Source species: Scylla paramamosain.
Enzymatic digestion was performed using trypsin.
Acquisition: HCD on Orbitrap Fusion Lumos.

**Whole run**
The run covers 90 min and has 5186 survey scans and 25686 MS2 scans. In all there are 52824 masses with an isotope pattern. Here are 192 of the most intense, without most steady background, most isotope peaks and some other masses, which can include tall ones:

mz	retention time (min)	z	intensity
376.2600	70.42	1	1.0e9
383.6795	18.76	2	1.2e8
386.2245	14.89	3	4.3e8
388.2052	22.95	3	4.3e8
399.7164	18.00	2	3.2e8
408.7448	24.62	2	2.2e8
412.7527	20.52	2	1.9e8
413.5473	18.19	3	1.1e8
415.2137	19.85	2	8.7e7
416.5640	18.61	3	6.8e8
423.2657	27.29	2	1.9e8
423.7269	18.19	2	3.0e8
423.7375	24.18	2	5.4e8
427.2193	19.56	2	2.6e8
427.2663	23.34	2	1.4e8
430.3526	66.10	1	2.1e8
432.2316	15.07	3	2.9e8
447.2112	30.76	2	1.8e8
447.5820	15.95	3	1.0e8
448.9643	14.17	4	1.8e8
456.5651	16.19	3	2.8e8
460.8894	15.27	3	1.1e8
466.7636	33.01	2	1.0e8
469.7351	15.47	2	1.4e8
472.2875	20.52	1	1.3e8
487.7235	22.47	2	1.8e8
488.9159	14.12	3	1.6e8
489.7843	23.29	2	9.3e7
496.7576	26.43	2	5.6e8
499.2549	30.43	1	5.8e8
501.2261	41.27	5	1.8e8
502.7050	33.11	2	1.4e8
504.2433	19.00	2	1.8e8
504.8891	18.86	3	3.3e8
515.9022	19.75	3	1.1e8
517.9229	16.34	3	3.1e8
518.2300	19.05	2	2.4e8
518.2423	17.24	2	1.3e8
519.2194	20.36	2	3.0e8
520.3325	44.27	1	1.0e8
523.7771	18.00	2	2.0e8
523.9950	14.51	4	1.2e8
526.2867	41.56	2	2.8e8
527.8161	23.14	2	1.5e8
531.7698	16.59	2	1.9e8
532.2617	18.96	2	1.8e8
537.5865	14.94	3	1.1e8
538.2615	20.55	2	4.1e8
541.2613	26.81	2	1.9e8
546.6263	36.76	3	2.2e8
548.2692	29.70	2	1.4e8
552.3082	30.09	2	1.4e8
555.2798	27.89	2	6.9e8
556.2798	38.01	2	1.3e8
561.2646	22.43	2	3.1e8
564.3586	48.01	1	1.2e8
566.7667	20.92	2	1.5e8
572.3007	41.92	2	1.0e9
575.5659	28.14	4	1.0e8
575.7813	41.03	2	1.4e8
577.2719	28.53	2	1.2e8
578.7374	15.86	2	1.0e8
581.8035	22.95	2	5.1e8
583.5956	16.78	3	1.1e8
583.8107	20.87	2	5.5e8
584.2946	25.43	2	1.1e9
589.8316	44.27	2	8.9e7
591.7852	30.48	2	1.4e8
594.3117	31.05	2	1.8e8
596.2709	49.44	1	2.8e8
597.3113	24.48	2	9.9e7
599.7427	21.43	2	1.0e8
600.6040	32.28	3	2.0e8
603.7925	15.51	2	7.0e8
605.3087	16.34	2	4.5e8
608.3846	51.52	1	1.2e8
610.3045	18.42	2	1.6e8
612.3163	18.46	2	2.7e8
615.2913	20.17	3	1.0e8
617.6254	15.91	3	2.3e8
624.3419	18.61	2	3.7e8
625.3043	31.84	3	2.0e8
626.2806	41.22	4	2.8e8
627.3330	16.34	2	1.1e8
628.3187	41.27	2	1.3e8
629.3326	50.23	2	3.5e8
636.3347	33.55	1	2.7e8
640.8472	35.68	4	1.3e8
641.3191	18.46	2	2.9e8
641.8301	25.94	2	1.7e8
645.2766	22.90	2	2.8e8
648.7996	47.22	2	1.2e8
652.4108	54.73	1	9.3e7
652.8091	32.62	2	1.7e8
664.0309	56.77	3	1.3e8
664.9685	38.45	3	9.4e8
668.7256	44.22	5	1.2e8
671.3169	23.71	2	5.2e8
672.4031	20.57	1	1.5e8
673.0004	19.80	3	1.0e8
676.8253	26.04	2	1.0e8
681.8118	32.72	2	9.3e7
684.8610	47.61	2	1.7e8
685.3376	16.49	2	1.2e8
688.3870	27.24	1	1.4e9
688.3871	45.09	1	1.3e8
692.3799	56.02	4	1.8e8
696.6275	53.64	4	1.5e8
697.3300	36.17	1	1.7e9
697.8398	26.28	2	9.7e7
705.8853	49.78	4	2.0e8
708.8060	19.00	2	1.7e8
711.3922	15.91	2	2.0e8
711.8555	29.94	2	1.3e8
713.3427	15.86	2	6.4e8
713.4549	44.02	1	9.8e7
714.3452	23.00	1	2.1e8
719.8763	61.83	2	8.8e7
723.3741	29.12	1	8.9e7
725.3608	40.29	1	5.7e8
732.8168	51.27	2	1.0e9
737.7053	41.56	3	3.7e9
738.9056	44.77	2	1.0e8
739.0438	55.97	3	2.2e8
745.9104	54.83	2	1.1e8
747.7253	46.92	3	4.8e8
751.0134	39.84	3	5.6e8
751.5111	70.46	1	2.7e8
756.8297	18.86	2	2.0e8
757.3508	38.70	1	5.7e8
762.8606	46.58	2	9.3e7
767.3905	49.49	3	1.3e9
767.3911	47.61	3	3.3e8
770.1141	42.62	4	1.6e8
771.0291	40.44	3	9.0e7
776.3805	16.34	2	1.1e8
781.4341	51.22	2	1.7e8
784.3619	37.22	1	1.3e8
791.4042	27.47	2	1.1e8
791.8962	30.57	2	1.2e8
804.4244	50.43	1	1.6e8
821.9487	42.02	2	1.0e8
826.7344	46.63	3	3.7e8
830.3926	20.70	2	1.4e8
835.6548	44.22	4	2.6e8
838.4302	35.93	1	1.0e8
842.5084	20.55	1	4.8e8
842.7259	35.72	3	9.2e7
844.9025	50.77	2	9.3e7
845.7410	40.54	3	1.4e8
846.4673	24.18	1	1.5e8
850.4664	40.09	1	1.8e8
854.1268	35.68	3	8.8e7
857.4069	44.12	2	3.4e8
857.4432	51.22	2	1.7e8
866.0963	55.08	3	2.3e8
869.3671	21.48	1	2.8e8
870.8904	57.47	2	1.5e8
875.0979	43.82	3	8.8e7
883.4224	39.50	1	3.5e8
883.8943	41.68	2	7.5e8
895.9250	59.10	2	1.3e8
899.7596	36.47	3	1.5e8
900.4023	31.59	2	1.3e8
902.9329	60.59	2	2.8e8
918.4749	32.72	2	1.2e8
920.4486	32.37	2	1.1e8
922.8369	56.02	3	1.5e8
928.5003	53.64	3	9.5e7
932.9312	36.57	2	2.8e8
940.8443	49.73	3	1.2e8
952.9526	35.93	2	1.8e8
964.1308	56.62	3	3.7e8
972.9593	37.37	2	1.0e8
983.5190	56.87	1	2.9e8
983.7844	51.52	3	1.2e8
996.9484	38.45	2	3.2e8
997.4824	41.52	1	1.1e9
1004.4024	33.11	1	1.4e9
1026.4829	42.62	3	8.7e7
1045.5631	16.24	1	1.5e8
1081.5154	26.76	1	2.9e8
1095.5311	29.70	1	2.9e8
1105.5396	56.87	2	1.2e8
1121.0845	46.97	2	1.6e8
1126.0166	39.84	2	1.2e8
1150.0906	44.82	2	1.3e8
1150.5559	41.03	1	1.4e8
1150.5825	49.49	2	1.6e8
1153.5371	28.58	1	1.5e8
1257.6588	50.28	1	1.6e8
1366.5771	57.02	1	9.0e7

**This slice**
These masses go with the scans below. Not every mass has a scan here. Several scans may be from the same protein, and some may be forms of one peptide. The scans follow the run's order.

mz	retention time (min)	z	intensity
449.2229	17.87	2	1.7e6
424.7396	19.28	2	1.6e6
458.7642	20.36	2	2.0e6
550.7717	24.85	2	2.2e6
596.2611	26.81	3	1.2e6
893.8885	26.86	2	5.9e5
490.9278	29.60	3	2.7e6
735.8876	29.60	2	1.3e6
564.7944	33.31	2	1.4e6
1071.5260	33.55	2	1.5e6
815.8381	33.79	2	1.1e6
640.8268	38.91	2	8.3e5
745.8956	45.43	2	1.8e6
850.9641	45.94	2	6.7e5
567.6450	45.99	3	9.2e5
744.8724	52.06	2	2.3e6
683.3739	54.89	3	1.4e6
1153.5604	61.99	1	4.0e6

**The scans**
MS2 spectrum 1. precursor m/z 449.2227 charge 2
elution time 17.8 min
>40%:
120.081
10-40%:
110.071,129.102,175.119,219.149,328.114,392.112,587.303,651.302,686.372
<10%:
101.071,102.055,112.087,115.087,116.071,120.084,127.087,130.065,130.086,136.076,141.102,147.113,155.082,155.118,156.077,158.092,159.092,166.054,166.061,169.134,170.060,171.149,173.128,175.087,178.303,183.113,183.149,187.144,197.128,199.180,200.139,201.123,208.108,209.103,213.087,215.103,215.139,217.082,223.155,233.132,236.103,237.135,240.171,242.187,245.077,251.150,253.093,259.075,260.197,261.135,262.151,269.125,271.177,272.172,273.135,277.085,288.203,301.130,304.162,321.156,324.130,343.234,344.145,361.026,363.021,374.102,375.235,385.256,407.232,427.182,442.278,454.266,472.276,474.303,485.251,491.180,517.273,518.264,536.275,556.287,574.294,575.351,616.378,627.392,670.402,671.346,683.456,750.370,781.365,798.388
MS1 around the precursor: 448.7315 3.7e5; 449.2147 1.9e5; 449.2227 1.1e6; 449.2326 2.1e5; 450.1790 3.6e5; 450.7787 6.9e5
Proposed peptide: FVDEM[Oxidation]LK
Conf.: near certain, 99%
Source protein: Transferrin-like domain-containing protein (O3P69_000894, A0AAW0UVA1)
Marked peaks:
imm. F	120.081
a2	219.149
y5-CH4SO	587.303
y1-H2O	129.102
int. DEM[Oxidation]	392.112
y6-CH4SO	686.372
y5	651.302
y2	260.197
y3-CH4SO	343.234
y1	147.113
y4-CH4SO	472.276
y3	407.232
y1-NH3	130.086
y4	536.275
int. VDE	344.145
y6	750.370
int. DEM[Oxidation]-H2O	374.102
int. VDEM[Oxidation]	491.180
y4-H2O	518.264
imm. E	102.055
y2-H2O	242.187

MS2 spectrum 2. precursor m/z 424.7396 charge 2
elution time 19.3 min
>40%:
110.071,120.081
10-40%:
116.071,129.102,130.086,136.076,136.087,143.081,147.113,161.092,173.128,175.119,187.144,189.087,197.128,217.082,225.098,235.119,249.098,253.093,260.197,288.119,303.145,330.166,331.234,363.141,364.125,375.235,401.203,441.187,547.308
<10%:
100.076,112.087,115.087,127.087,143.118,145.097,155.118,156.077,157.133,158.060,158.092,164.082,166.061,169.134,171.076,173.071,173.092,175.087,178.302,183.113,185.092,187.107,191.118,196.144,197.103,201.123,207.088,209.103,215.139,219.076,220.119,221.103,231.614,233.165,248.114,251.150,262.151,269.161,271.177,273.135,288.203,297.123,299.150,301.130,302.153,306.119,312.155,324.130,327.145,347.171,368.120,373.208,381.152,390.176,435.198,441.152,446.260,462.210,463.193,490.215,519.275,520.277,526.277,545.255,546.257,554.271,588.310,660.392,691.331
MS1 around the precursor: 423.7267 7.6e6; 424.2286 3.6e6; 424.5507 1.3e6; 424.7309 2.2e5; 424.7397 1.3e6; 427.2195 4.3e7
Proposed peptide: STITDAIK
Conf.: very likely, 90%
Source protein: Transferrin-like domain-containing protein (O3P69_000894, A0AAW0UVA1)
Marked peaks:
y1	147.113
y5	547.308
y1-NH3	130.086
a2	161.092
y1-H2O	129.102
b2	189.087
y2	260.197
y3	331.234
y6	660.392
y4	446.260
b2-H2O	171.076

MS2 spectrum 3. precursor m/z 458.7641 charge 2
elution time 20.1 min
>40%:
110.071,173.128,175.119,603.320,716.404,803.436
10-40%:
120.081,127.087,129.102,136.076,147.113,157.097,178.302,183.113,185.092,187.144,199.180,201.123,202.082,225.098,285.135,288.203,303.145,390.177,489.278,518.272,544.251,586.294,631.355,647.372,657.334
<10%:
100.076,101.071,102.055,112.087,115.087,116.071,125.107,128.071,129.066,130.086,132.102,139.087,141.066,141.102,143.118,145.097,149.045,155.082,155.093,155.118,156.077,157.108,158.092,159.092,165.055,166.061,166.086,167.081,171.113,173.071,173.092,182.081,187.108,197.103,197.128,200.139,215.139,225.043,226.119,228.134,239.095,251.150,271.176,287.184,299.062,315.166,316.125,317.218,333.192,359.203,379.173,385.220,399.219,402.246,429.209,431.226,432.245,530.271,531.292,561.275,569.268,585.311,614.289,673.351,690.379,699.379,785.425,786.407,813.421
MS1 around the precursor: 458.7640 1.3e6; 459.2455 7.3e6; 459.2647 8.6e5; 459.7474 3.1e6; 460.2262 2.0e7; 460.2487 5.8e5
Proposed peptide: LSINSNLR
Conf.: near certain, 99%
Source protein: Transferrin-like domain-containing protein (O3P69_000894, A0AAW0UVA1)
Marked peaks:
y5	603.320
y7	803.436
y6	716.404
a2	173.128
y1	175.119
y4	489.278
y5-NH3	586.294
b2	201.123
int. NS	202.082
y2	288.203
b2-H2O	183.113
y7-H2O	785.425
y1-NH3	158.092
y3-NH3	385.220
y2-NH3	271.176
y5-H2O	585.311
int. IN	228.134
y7-NH3	786.407
int. SIN	315.166
y3	402.246
y6-NH3	699.379
int. IN-CO	200.139
int. NSN	316.125
imm. R-NH3	112.087
int. INSN	429.209
y1-H2O	157.108

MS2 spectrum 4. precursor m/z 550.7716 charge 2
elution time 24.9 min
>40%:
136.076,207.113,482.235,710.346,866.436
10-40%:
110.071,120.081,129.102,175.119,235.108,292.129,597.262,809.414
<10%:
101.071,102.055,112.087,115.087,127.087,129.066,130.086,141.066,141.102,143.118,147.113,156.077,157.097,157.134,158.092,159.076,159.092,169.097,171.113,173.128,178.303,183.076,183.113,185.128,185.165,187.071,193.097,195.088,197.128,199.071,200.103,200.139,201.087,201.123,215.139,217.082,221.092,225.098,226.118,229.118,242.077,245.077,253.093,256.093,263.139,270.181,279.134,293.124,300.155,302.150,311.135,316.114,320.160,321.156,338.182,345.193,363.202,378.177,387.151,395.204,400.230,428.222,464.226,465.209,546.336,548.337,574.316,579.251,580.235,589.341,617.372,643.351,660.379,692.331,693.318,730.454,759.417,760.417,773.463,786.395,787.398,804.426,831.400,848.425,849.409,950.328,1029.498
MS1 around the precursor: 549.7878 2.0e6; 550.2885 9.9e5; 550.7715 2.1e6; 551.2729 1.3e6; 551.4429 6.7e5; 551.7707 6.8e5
Proposed peptide: AYGVLDSGYR
Conf.: near certain, 99%
Source protein: Proteasome subunit beta (O3P69_017244, A0AAW0TW87)
Marked peaks:
y8	866.436
imm. Y	136.076
y4	482.235
a2	207.113
y6	710.346
b3	292.129
y5	597.262
b2	235.108
y1	175.119
int. GV-CO	129.102
y7	809.414
int. YG	221.092
y4-NH3	465.209
y2-NH3	321.156
y1-NH3	158.092
y5-NH3	580.235
y3-NH3	378.177
y3	395.204
y6-NH3	693.318
int. LD-CO	201.123
y8-NH3	849.409
int. YG-CO	193.097
int. GV	157.097
y8-H2O	848.425
int. LD	229.118
y4-H2O	464.226
y2	338.182
int. YGV	320.160
y9	1029.498
imm. R-NH3	112.087
y5-H2O	579.251
y6-H2O	692.331
int. GVL	270.181

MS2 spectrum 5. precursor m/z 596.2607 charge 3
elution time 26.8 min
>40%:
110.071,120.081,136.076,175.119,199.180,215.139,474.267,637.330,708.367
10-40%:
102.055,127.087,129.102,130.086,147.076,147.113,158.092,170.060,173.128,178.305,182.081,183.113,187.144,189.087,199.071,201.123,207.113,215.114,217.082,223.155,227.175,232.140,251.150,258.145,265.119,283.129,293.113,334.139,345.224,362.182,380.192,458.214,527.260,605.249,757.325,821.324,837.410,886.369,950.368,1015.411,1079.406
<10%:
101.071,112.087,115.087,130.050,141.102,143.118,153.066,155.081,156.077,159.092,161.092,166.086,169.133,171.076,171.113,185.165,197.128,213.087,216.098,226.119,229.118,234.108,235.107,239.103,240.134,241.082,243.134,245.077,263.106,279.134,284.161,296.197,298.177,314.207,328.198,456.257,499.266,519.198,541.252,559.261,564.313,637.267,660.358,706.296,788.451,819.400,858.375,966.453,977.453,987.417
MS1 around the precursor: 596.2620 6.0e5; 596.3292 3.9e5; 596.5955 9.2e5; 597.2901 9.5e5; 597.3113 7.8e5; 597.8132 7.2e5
Proposed peptide: RWDM[Oxidation]TDEEAYELGR
Conf.: near certain, 99%
Source protein: Proteasome subunit beta (O3P69_017244, A0AAW0TW87)
Marked peaks:
imm. Y	136.076
y5	637.330
y1	175.119
y6	708.367
y4	474.267
y3	345.224
b3	458.214
b6-CH4SO	757.325
b6	821.324
imm. E	102.055
b7	950.368
b4	605.249
y2	232.140
y7	837.410
y1-NH3	158.092
b7-CH4SO	886.369
b8	1079.406
y2-NH3	215.114
b8-CH4SO	1015.411
y3-NH3	328.198
imm. W	159.092
y8	966.453
y4-H2O	456.257
imm. R-NH3	112.087
y7-H2O	819.400
b5	706.296
b4-CH4SO	541.252

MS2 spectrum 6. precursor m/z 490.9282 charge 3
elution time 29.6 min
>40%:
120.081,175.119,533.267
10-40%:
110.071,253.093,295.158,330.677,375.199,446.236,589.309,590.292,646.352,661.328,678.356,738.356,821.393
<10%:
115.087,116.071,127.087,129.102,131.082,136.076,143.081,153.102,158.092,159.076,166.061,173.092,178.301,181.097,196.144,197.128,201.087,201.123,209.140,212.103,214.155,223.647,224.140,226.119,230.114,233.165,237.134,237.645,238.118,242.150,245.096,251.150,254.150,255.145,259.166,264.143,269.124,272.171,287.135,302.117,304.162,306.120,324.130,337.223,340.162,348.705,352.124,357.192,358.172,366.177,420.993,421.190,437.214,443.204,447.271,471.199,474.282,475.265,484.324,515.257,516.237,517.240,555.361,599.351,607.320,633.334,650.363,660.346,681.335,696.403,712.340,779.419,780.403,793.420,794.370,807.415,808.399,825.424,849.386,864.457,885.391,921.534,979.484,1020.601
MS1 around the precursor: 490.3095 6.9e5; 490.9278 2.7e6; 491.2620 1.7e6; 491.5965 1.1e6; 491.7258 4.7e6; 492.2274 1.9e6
Proposed peptide: QLIHDAFISAAER
Conf.: near certain, 99%
Source protein: Proteasome subunit beta (O3P69_014914, A0AAW0TZX2)
Marked peaks:
y5	533.267
imm. F	120.081
y1	175.119
imm. H	110.071
b5-NH3	590.292
b6-NH3	661.328
b5-H2O++	295.158
y4	446.236
y3	375.199
y6	646.352
int. HD	253.093
b6-H2O++	330.677
b5-H2O	589.309
b6	678.356
b6-H2O	660.346
int. SA	159.076
y3-NH3	358.172
int. HDA	324.130
int. IHD	366.177
y1-NH3	158.092
y2-NH3	287.135
y2	304.162
b4-NH3	475.265
int. SA-CO	131.082
b7-NH3	808.399
int. AE	201.087
b2-H2O	224.140
int. SAA	230.114
b7	825.424
a2	214.155
b4-H2O++	237.645
y7	793.420
int. AA-CO	115.087
int. IHDA	437.214
int. IH	251.150
int. HDAF	471.199
b5	607.320
int. IS	201.123
y9	979.484
y5-H2O	515.257
b7-H2O	807.415
b2	242.150
y8	864.457
b3-H2O	337.223
a6	650.363
y3-H2O	357.192
b4-H2O	474.282
y5-NH3	516.237
int. AE-CO	173.092
int. SAA-H2O	212.103
int. AA	143.081

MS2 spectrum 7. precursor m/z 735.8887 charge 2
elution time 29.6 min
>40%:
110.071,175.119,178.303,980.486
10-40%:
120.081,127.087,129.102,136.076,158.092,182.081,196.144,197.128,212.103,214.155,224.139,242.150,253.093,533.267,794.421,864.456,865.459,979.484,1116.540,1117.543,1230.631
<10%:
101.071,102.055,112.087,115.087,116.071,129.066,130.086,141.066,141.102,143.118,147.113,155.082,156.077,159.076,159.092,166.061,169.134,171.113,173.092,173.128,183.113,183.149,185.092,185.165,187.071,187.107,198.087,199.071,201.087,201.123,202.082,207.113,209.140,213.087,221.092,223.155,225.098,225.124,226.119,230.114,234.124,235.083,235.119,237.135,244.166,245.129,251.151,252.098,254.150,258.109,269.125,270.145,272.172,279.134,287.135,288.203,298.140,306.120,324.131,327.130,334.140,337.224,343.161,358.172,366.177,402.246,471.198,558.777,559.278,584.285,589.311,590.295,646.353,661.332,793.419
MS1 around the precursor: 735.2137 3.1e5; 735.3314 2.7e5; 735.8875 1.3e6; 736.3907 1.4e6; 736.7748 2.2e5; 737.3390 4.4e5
Same neutral mass as scan 6, in a different charge state and at about the same time. Shared peaks include that scan's b2, y1, y5, y6, y7, y8 and y9.
Proposed peptide: QLIHDAFISAAER
Conf.: near certain, 99%
Source protein: Proteasome subunit beta (O3P69_014914, A0AAW0TZX2)
Marked peaks:
imm. H	110.071
y1	175.119
y8	864.456
imm. F	120.081
a2	214.155
y9	979.484
b2-H2O	224.139
b2	242.150
y5	533.267
int. SAA-H2O	212.103
y1-NH3	158.092
y10	1116.540
int. HDA	324.131
y7	793.419
y6	646.353
int. IHD	366.177
int. HDAF	471.198
int. DAF	334.140
b2-NH3	225.124
int. SAA	230.114
a1	101.071
imm. R-NH3	112.087
y3-NH3	358.172
b5-NH3	590.295
imm. E	102.055
y2-NH3	287.135
b6-NH3	661.332
b5-H2O	589.311
b3-H2O	337.224
y10++	558.777

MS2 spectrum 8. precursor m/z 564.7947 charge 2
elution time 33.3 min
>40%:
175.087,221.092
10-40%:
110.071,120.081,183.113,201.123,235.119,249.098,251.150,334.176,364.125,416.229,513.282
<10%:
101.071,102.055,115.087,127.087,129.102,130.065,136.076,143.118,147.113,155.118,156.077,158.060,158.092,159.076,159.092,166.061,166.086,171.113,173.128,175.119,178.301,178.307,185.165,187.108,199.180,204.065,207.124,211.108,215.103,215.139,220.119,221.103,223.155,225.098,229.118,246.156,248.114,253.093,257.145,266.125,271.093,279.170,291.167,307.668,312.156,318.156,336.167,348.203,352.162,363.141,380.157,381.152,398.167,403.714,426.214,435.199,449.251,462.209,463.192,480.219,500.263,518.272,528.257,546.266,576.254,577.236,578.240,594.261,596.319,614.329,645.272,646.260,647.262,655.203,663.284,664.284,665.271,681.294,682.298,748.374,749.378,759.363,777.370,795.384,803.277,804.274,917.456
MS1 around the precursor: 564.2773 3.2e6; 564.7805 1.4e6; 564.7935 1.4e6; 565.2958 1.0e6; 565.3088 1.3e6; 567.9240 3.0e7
Proposed peptide: no confident match

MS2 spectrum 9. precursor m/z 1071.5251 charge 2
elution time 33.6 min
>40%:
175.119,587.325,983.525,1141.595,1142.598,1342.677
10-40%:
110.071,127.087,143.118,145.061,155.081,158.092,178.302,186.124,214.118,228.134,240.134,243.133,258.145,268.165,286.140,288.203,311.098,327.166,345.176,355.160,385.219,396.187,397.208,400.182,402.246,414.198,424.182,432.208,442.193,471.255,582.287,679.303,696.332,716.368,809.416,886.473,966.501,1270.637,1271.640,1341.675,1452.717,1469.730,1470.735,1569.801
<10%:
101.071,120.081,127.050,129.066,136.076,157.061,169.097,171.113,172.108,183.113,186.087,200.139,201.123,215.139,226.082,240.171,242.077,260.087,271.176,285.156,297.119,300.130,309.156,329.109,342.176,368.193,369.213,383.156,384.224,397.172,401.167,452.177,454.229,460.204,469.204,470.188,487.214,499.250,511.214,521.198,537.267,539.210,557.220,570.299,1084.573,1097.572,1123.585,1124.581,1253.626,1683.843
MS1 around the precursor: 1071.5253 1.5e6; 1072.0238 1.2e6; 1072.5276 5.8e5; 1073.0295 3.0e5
Proposed peptide: SSN[Deamidated]GINVQAEGTPGIEGQNIR
Conf.: near certain, 98%
Source protein: Uncharacterized protein (O3P69_013893, A0AAW0SRN3)
Marked peaks:
y9	983.525
y5	587.325
y1	175.119
y11 isotope	1142.598
y11	1141.595
y12 isotope	1271.640
y3-NH3	385.219
y13	1341.675
y14-NH3	1452.717
int. PGIE	397.208
y9-NH3	966.501
y12	1270.637
y6	716.368
int. PGI	268.165
int. PGIEGQ	582.287
y8	886.473
y2	288.203
b5-H2O	442.193
a5	432.208
int. N[Deamidated]GIN	400.182
y3	402.246
y14	1469.730
int. N[Deamidated]GI	286.140
y1-NH3	158.092
int. SN[Deamidated]G	260.087
int. NVQ	342.176
int. GIN	285.156
int. GINV	384.224
imm. Q	101.071
int. GQN	300.130
b4-H2O	329.109
b2-H2O	157.061
b5	460.204
int. SN[Deamidated]G-H2O	242.077
y10	1084.573
y2-NH3	271.176
int. TPGI	369.213
y11-H2O isotope	1124.581
y11-H2O	1123.585
y5-NH3	570.299
b6-NH3	557.220
int. PGIEG	454.229

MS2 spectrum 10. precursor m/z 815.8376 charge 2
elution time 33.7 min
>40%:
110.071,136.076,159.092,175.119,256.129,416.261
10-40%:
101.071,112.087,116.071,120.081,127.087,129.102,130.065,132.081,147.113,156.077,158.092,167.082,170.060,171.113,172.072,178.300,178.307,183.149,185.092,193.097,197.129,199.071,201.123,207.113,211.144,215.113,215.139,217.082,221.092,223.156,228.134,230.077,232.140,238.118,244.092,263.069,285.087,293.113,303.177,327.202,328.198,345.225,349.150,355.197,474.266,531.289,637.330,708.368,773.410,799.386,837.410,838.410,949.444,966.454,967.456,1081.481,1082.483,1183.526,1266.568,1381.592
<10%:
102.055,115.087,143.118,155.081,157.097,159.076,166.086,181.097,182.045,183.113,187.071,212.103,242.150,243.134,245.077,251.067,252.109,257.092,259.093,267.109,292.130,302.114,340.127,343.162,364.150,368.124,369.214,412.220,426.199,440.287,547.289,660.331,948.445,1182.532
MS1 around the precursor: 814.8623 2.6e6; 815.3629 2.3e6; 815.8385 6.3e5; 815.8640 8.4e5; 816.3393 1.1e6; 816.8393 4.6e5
Against scan 5, this peptide measures about 156.10 Da lighter. Recurring here: scan 5's y1, y2, y3, y4, y5, y6, y7 and y8. Shifted by that mass: scan 5's b3 to 302.114 (b2 here).
Proposed peptide: WDM[Oxidation]TDEEAYELGR
Conf.: near certain, 99%
Source protein: Proteasome subunit beta (O3P69_017244, A0AAW0TW87)
Marked peaks:
y1	175.119
imm. W	159.092
imm. Y	136.076
y8 isotope	967.456
y6	708.368
y8	966.454
y3	345.225
y1-NH3	158.092
y2	232.140
y5	637.330
y7	837.410
y9	1081.481
y2-NH3	215.113
y4	474.266
y8-H2O isotope	949.444
y3-NH3	328.198
imm. R-NH3	112.087
imm. E	102.055
b2	302.114
y8-H2O	948.445
y10	1182.532
int. EAY	364.150

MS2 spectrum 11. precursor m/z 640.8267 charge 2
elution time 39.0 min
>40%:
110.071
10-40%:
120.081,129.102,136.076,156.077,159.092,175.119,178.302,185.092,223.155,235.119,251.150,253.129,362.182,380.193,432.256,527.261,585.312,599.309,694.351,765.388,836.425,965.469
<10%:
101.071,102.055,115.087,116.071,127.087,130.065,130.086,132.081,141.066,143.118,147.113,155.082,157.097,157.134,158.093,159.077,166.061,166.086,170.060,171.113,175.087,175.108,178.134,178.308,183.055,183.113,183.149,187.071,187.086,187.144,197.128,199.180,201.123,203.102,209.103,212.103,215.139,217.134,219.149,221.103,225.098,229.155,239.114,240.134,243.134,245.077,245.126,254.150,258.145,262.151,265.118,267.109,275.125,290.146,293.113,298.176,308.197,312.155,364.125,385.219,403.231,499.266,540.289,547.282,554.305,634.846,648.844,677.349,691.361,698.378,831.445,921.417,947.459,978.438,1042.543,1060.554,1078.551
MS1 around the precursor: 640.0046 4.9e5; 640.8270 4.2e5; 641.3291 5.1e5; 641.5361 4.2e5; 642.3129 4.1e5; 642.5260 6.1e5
Proposed peptide: TTLEAAFDGISR
Conf.: near certain, 99%
Source protein: Xaa-Pro dipeptidase (O3P69_010800, A0AAW0TG08)
Marked peaks:
y1	175.119
imm. F	120.081
y4	432.256
y8	836.425
y9	965.469
y7	765.388
y6	694.351
b2-H2O	185.092
y10	1078.551
b3-H2O	298.176
b2	203.102
int. GIS-H2O	240.134
imm. E	102.055
y5	547.282
a2	175.108
y1-NH3	158.093
int. GIS	258.145
y9-H2O	947.459
y2-NH3	245.126
y2	262.151

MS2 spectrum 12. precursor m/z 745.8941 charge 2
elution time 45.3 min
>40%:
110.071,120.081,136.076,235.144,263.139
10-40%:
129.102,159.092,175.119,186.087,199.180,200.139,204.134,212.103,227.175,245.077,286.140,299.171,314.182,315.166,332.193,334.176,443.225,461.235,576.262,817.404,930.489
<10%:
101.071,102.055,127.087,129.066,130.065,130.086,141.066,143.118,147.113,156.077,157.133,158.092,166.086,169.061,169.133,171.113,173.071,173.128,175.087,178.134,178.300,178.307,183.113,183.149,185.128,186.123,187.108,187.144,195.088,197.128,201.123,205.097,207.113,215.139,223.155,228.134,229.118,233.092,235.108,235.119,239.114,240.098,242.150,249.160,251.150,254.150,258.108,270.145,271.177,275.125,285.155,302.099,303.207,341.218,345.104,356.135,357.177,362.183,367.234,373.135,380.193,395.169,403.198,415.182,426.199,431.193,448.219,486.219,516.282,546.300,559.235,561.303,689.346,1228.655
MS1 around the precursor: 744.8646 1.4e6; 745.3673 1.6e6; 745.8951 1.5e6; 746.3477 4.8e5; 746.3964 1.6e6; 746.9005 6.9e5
Proposed peptide: YVANILAGLDEQGK
Conf.: near certain, 99%
Source protein: Proteasome subunit beta (O3P69_014914, A0AAW0TZX2)
Marked peaks:
imm. Y	136.076
a2	235.144
b2	263.139
y8	817.404
y9	930.489
y3-NH3	315.166
int. ANI	299.171
y1-H2O	129.102
y5	576.262
y3	332.193
y4-H2O	443.225
y4	461.235
b3	334.176
y3-H2O	314.182
y2	204.134
int. GLD	286.140
y1	147.113
int. LAG	242.150
int. LDEQ	486.219
int. AGLD	357.177
int. VAN	285.155
b4	448.219
y6	689.346
int. GLDE	415.182
int. DEQ	373.135
imm. Q	101.071
y1-NH3	130.086
imm. E	102.055
y12	1228.655
b4-NH3	431.193
y2-H2O	186.123
y5-NH3	559.235
b5	561.303
int. NIL	341.218
y2-NH3	187.108

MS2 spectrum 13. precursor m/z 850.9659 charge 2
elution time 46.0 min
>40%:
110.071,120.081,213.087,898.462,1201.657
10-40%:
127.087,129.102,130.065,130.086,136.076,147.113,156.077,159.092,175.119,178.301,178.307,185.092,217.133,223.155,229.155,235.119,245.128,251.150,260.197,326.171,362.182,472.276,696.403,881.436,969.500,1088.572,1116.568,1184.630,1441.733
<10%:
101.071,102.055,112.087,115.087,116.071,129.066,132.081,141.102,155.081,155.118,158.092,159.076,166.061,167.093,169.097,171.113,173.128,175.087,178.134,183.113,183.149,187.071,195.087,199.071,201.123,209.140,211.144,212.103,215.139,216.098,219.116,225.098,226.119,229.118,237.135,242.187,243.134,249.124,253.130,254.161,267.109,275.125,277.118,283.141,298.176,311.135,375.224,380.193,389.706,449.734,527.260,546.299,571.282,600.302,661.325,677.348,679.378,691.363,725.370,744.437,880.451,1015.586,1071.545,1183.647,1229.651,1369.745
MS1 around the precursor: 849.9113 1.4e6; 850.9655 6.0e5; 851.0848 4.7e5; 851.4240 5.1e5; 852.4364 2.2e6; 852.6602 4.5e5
Proposed peptide: RPITLDSDAFLPDIK
Conf.: near certain, 99%
Source protein: Transferrin-like domain-containing protein (O3P69_000894, A0AAW0UVA1)
Marked peaks:
b8	898.462
imm. F	120.081
a11	1201.657
a10	1088.572
b6	696.403
b9	969.500
b10	1116.568
y2	260.197
y1-H2O	129.102
y1	147.113
b13	1441.733
y4	472.276
b8-NH3	881.436
int. LPD	326.171
y1-NH3	130.086
b11	1229.651
b6-NH3	679.378
b8-H2O	880.451
b8++	449.734
y3	375.224
b2-NH3	237.135
y2-H2O	242.187
imm. R-NH3	112.087
b2	254.161

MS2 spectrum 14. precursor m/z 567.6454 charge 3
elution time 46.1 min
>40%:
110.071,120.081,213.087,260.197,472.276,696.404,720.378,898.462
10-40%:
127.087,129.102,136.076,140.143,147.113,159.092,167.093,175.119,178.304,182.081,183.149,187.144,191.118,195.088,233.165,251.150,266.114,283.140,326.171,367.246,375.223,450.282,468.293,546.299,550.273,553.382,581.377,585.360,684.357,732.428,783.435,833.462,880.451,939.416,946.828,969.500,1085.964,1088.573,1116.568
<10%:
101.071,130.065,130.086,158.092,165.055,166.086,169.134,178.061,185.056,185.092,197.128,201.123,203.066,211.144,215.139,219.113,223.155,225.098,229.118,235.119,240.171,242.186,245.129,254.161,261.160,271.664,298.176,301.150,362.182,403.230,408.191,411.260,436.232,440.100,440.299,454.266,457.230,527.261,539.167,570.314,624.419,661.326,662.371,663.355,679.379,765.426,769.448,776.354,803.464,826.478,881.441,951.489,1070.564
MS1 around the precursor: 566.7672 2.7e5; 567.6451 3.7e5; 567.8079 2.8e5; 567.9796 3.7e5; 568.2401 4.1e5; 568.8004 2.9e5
Same neutral mass as scan 13, in a different charge state and at about the same time. The peaks in common include that scan's b6, b8, b9, b10, y1, y2, y3 and y4.
Proposed peptide: RPITLDSDAFLPDIK
Conf.: near certain, 99%
Source protein: Transferrin-like domain-containing protein (O3P69_000894, A0AAW0UVA1)
Marked peaks:
y4	472.276
b8	898.462
imm. F	120.081
y2	260.197
b6	696.404
int. PD	213.087
b9	969.500
int. LPD	326.171
b4	468.293
y5	585.360
b3-H2O++	175.119
y1-H2O	129.102
b5	581.377
y6	732.428
y1	147.113
b8-H2O	880.451
b3	367.246
a5	553.382
b10-NH3++	550.273
a10	1088.573
b4-H2O	450.282
int. PI-CO	183.149
int. FL-CO	233.165
y3	375.223
b7	783.435
b10	1116.568
int. IT-CO	187.144
int. AF-CO	191.118
int. DS	203.066
b2	254.161
int. IT	215.139
int. LD	229.118
int. LD-CO	201.123
y1-NH3	130.086
b8-NH3	881.441
int. DS-H2O	185.056
int. IT-H2O	197.128
b7-H2O	765.426
int. AF	219.113
y7	803.464
y2-H2O	242.186
int. FL	261.160
b9-H2O	951.489
y4-H2O	454.266
int. PI	211.144
int. PD-CO	185.092
b6-NH3	679.379
a4	440.299

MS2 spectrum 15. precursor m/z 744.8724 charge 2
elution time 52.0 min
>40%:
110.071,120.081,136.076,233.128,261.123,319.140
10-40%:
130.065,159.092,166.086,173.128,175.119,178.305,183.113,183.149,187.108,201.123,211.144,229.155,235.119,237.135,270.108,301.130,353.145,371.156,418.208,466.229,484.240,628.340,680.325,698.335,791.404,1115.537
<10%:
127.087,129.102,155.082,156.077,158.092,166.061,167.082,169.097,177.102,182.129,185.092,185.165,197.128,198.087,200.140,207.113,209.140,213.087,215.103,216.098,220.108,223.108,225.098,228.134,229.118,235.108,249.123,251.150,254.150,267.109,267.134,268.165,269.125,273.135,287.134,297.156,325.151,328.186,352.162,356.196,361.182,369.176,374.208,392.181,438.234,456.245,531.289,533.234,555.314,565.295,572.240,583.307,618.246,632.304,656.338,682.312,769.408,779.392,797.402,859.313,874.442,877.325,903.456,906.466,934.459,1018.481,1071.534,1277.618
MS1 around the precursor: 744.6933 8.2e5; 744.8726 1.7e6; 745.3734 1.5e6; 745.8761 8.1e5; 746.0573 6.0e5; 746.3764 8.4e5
Proposed peptide: YPLPDGTIVDVHY
Conf.: near certain, 99%
Source protein: Uncharacterized protein (O3P69_013893, A0AAW0SRN3)
Marked peaks:
imm. H	110.071
imm. Y	136.076
y2	319.140
a2	233.128
b2	261.123
int. PDGT	371.156
int. PDG	270.108
int. PDGTI	484.240
y2-H2O	301.130
y3	418.208
y10	1115.537
y4	533.234
int. PDGTIV	583.307
y5	632.304
int. DVH	352.162
y8	903.456
y9	1018.481
b3	374.208
b10	1071.534
int. IVD	328.186
b3-H2O	356.196

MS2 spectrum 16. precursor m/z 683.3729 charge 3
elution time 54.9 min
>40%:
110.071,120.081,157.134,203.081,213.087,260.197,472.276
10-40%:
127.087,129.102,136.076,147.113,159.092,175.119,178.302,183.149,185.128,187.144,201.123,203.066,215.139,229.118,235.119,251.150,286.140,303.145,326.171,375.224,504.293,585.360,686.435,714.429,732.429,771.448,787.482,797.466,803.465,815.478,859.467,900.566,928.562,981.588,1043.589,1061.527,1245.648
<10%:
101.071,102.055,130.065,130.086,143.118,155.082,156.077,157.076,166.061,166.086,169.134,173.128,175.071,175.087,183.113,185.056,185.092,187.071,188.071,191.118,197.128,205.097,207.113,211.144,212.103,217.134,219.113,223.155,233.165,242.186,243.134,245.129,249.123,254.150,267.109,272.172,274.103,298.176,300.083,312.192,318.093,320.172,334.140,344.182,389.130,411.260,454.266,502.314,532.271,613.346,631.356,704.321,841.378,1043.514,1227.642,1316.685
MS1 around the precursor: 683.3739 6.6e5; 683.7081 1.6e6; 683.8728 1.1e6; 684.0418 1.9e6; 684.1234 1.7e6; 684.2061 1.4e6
Compared with scan 13, this peptide measures about 347.18 Da heavier. Shared peaks include that scan's y1, y2, y3 and y4. Shifted by that mass: that scan's b6 to 1043.589 (b9 here), b8 to 1245.648 (b11 here), b9 to 1316.685 (b12 here).
Proposed peptide: ALYRPITLDSDAFLPDIK
Conf.: near certain, 99%
Source protein: Transferrin-like domain-containing protein (O3P69_000894, A0AAW0UVA1)
Marked peaks:
y4	472.276
imm. F	120.081
y2	260.197
int. PD	213.087
a2	157.134
b7	815.478
imm. Y	136.076
b7-H2O	797.466
int. LPD	326.171
b9	1043.589
b11	1245.648
y1-H2O	129.102
a6	686.435
b6	714.429
b4	504.293
a7	787.482
y5	585.360
int. IT-CO	187.144
y6	732.429
a8	900.566
y1	147.113
int. LD-CO	201.123
int. LD	229.118
int. PI-CO	183.149
int. IT	215.139
b2	185.128
int. DS	203.066
b8	928.562
y7	803.465
y3	375.224
int. PI	211.144
b12	1316.685
int. DAF	334.140
int. DSD-H2O	300.083
int. SDA	274.103
int. YR	320.172
int. IT-H2O	197.128
int. AF	219.113
y4-H2O	454.266
int. PD-CO	185.092
y1-NH3	130.086
int. DS-H2O	185.056
int. AF-CO	191.118
int. DSDA	389.130
int. DA	187.071
int. DSD	318.093
b11-H2O	1227.642
int. DS-CO	175.071
int. PIT	312.192
y2-H2O	242.186

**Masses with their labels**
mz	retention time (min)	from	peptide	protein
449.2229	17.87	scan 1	FVDEM[Oxidation]LK	Transferrin-like domain-containing protein (A0AAW0UVA1)
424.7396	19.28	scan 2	STITDAIK	Transferrin-like domain-containing protein (A0AAW0UVA1)
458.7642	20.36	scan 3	LSINSNLR	Transferrin-like domain-containing protein (A0AAW0UVA1)
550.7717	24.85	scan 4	AYGVLDSGYR	Proteasome subunit beta (A0AAW0TW87)
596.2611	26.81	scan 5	RWDM[Oxidation]TDEEAYELGR	Proteasome subunit beta (A0AAW0TW87)
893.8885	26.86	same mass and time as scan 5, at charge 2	RWDM[Oxidation]TDEEAYELGR	Proteasome subunit beta (A0AAW0TW87)
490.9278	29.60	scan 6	QLIHDAFISAAER	Proteasome subunit beta (A0AAW0TZX2)
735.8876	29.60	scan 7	QLIHDAFISAAER	Proteasome subunit beta (A0AAW0TZX2)
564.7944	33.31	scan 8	no label	-
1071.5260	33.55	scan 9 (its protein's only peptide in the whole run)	SSN[Deamidated]GINVQAEGTPGIEGQNIR	Uncharacterized protein (A0AAW0SRN3) (rests on one peptide)
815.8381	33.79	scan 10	WDM[Oxidation]TDEEAYELGR	Proteasome subunit beta (A0AAW0TW87)
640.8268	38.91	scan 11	TTLEAAFDGISR	Xaa-Pro dipeptidase (A0AAW0TG08)
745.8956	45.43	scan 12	YVANILAGLDEQGK	Proteasome subunit beta (A0AAW0TZX2)
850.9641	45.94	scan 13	RPITLDSDAFLPDIK	Transferrin-like domain-containing protein (A0AAW0UVA1)
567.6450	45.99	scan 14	RPITLDSDAFLPDIK	Transferrin-like domain-containing protein (A0AAW0UVA1)
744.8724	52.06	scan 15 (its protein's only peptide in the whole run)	YPLPDGTIVDVHY	Uncharacterized protein (A0AAW0SRN3) (rests on one peptide)
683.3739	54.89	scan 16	ALYRPITLDSDAFLPDIK	Transferrin-like domain-containing protein (A0AAW0UVA1)
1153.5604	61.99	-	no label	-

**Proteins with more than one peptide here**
- Scans 1, 2, 3, 13, 14 and 16: 5 peptides of Transferrin-like domain-containing protein (O3P69_000894, A0AAW0UVA1). These scans cover residues 184-201, 801-808, 1220-1227 and 1354-1360 of its 1377 residues.
- Scans 4, 5 and 10: 3 peptides of Proteasome subunit beta (O3P69_017244, A0AAW0TW87). These scans cover residues 203-225 of its 275 residues.
- Scans 6, 7 and 12: 2 peptides of Proteasome subunit beta (O3P69_014914, A0AAW0TZX2). These scans cover residues 123-136 and 176-188 of its 216 residues.
- Scans 9 and 15: 2 peptides of Uncharacterized protein (O3P69_013893, A0AAW0SRN3). These scans cover residues 64-84 and 89-101 of its 241 residues.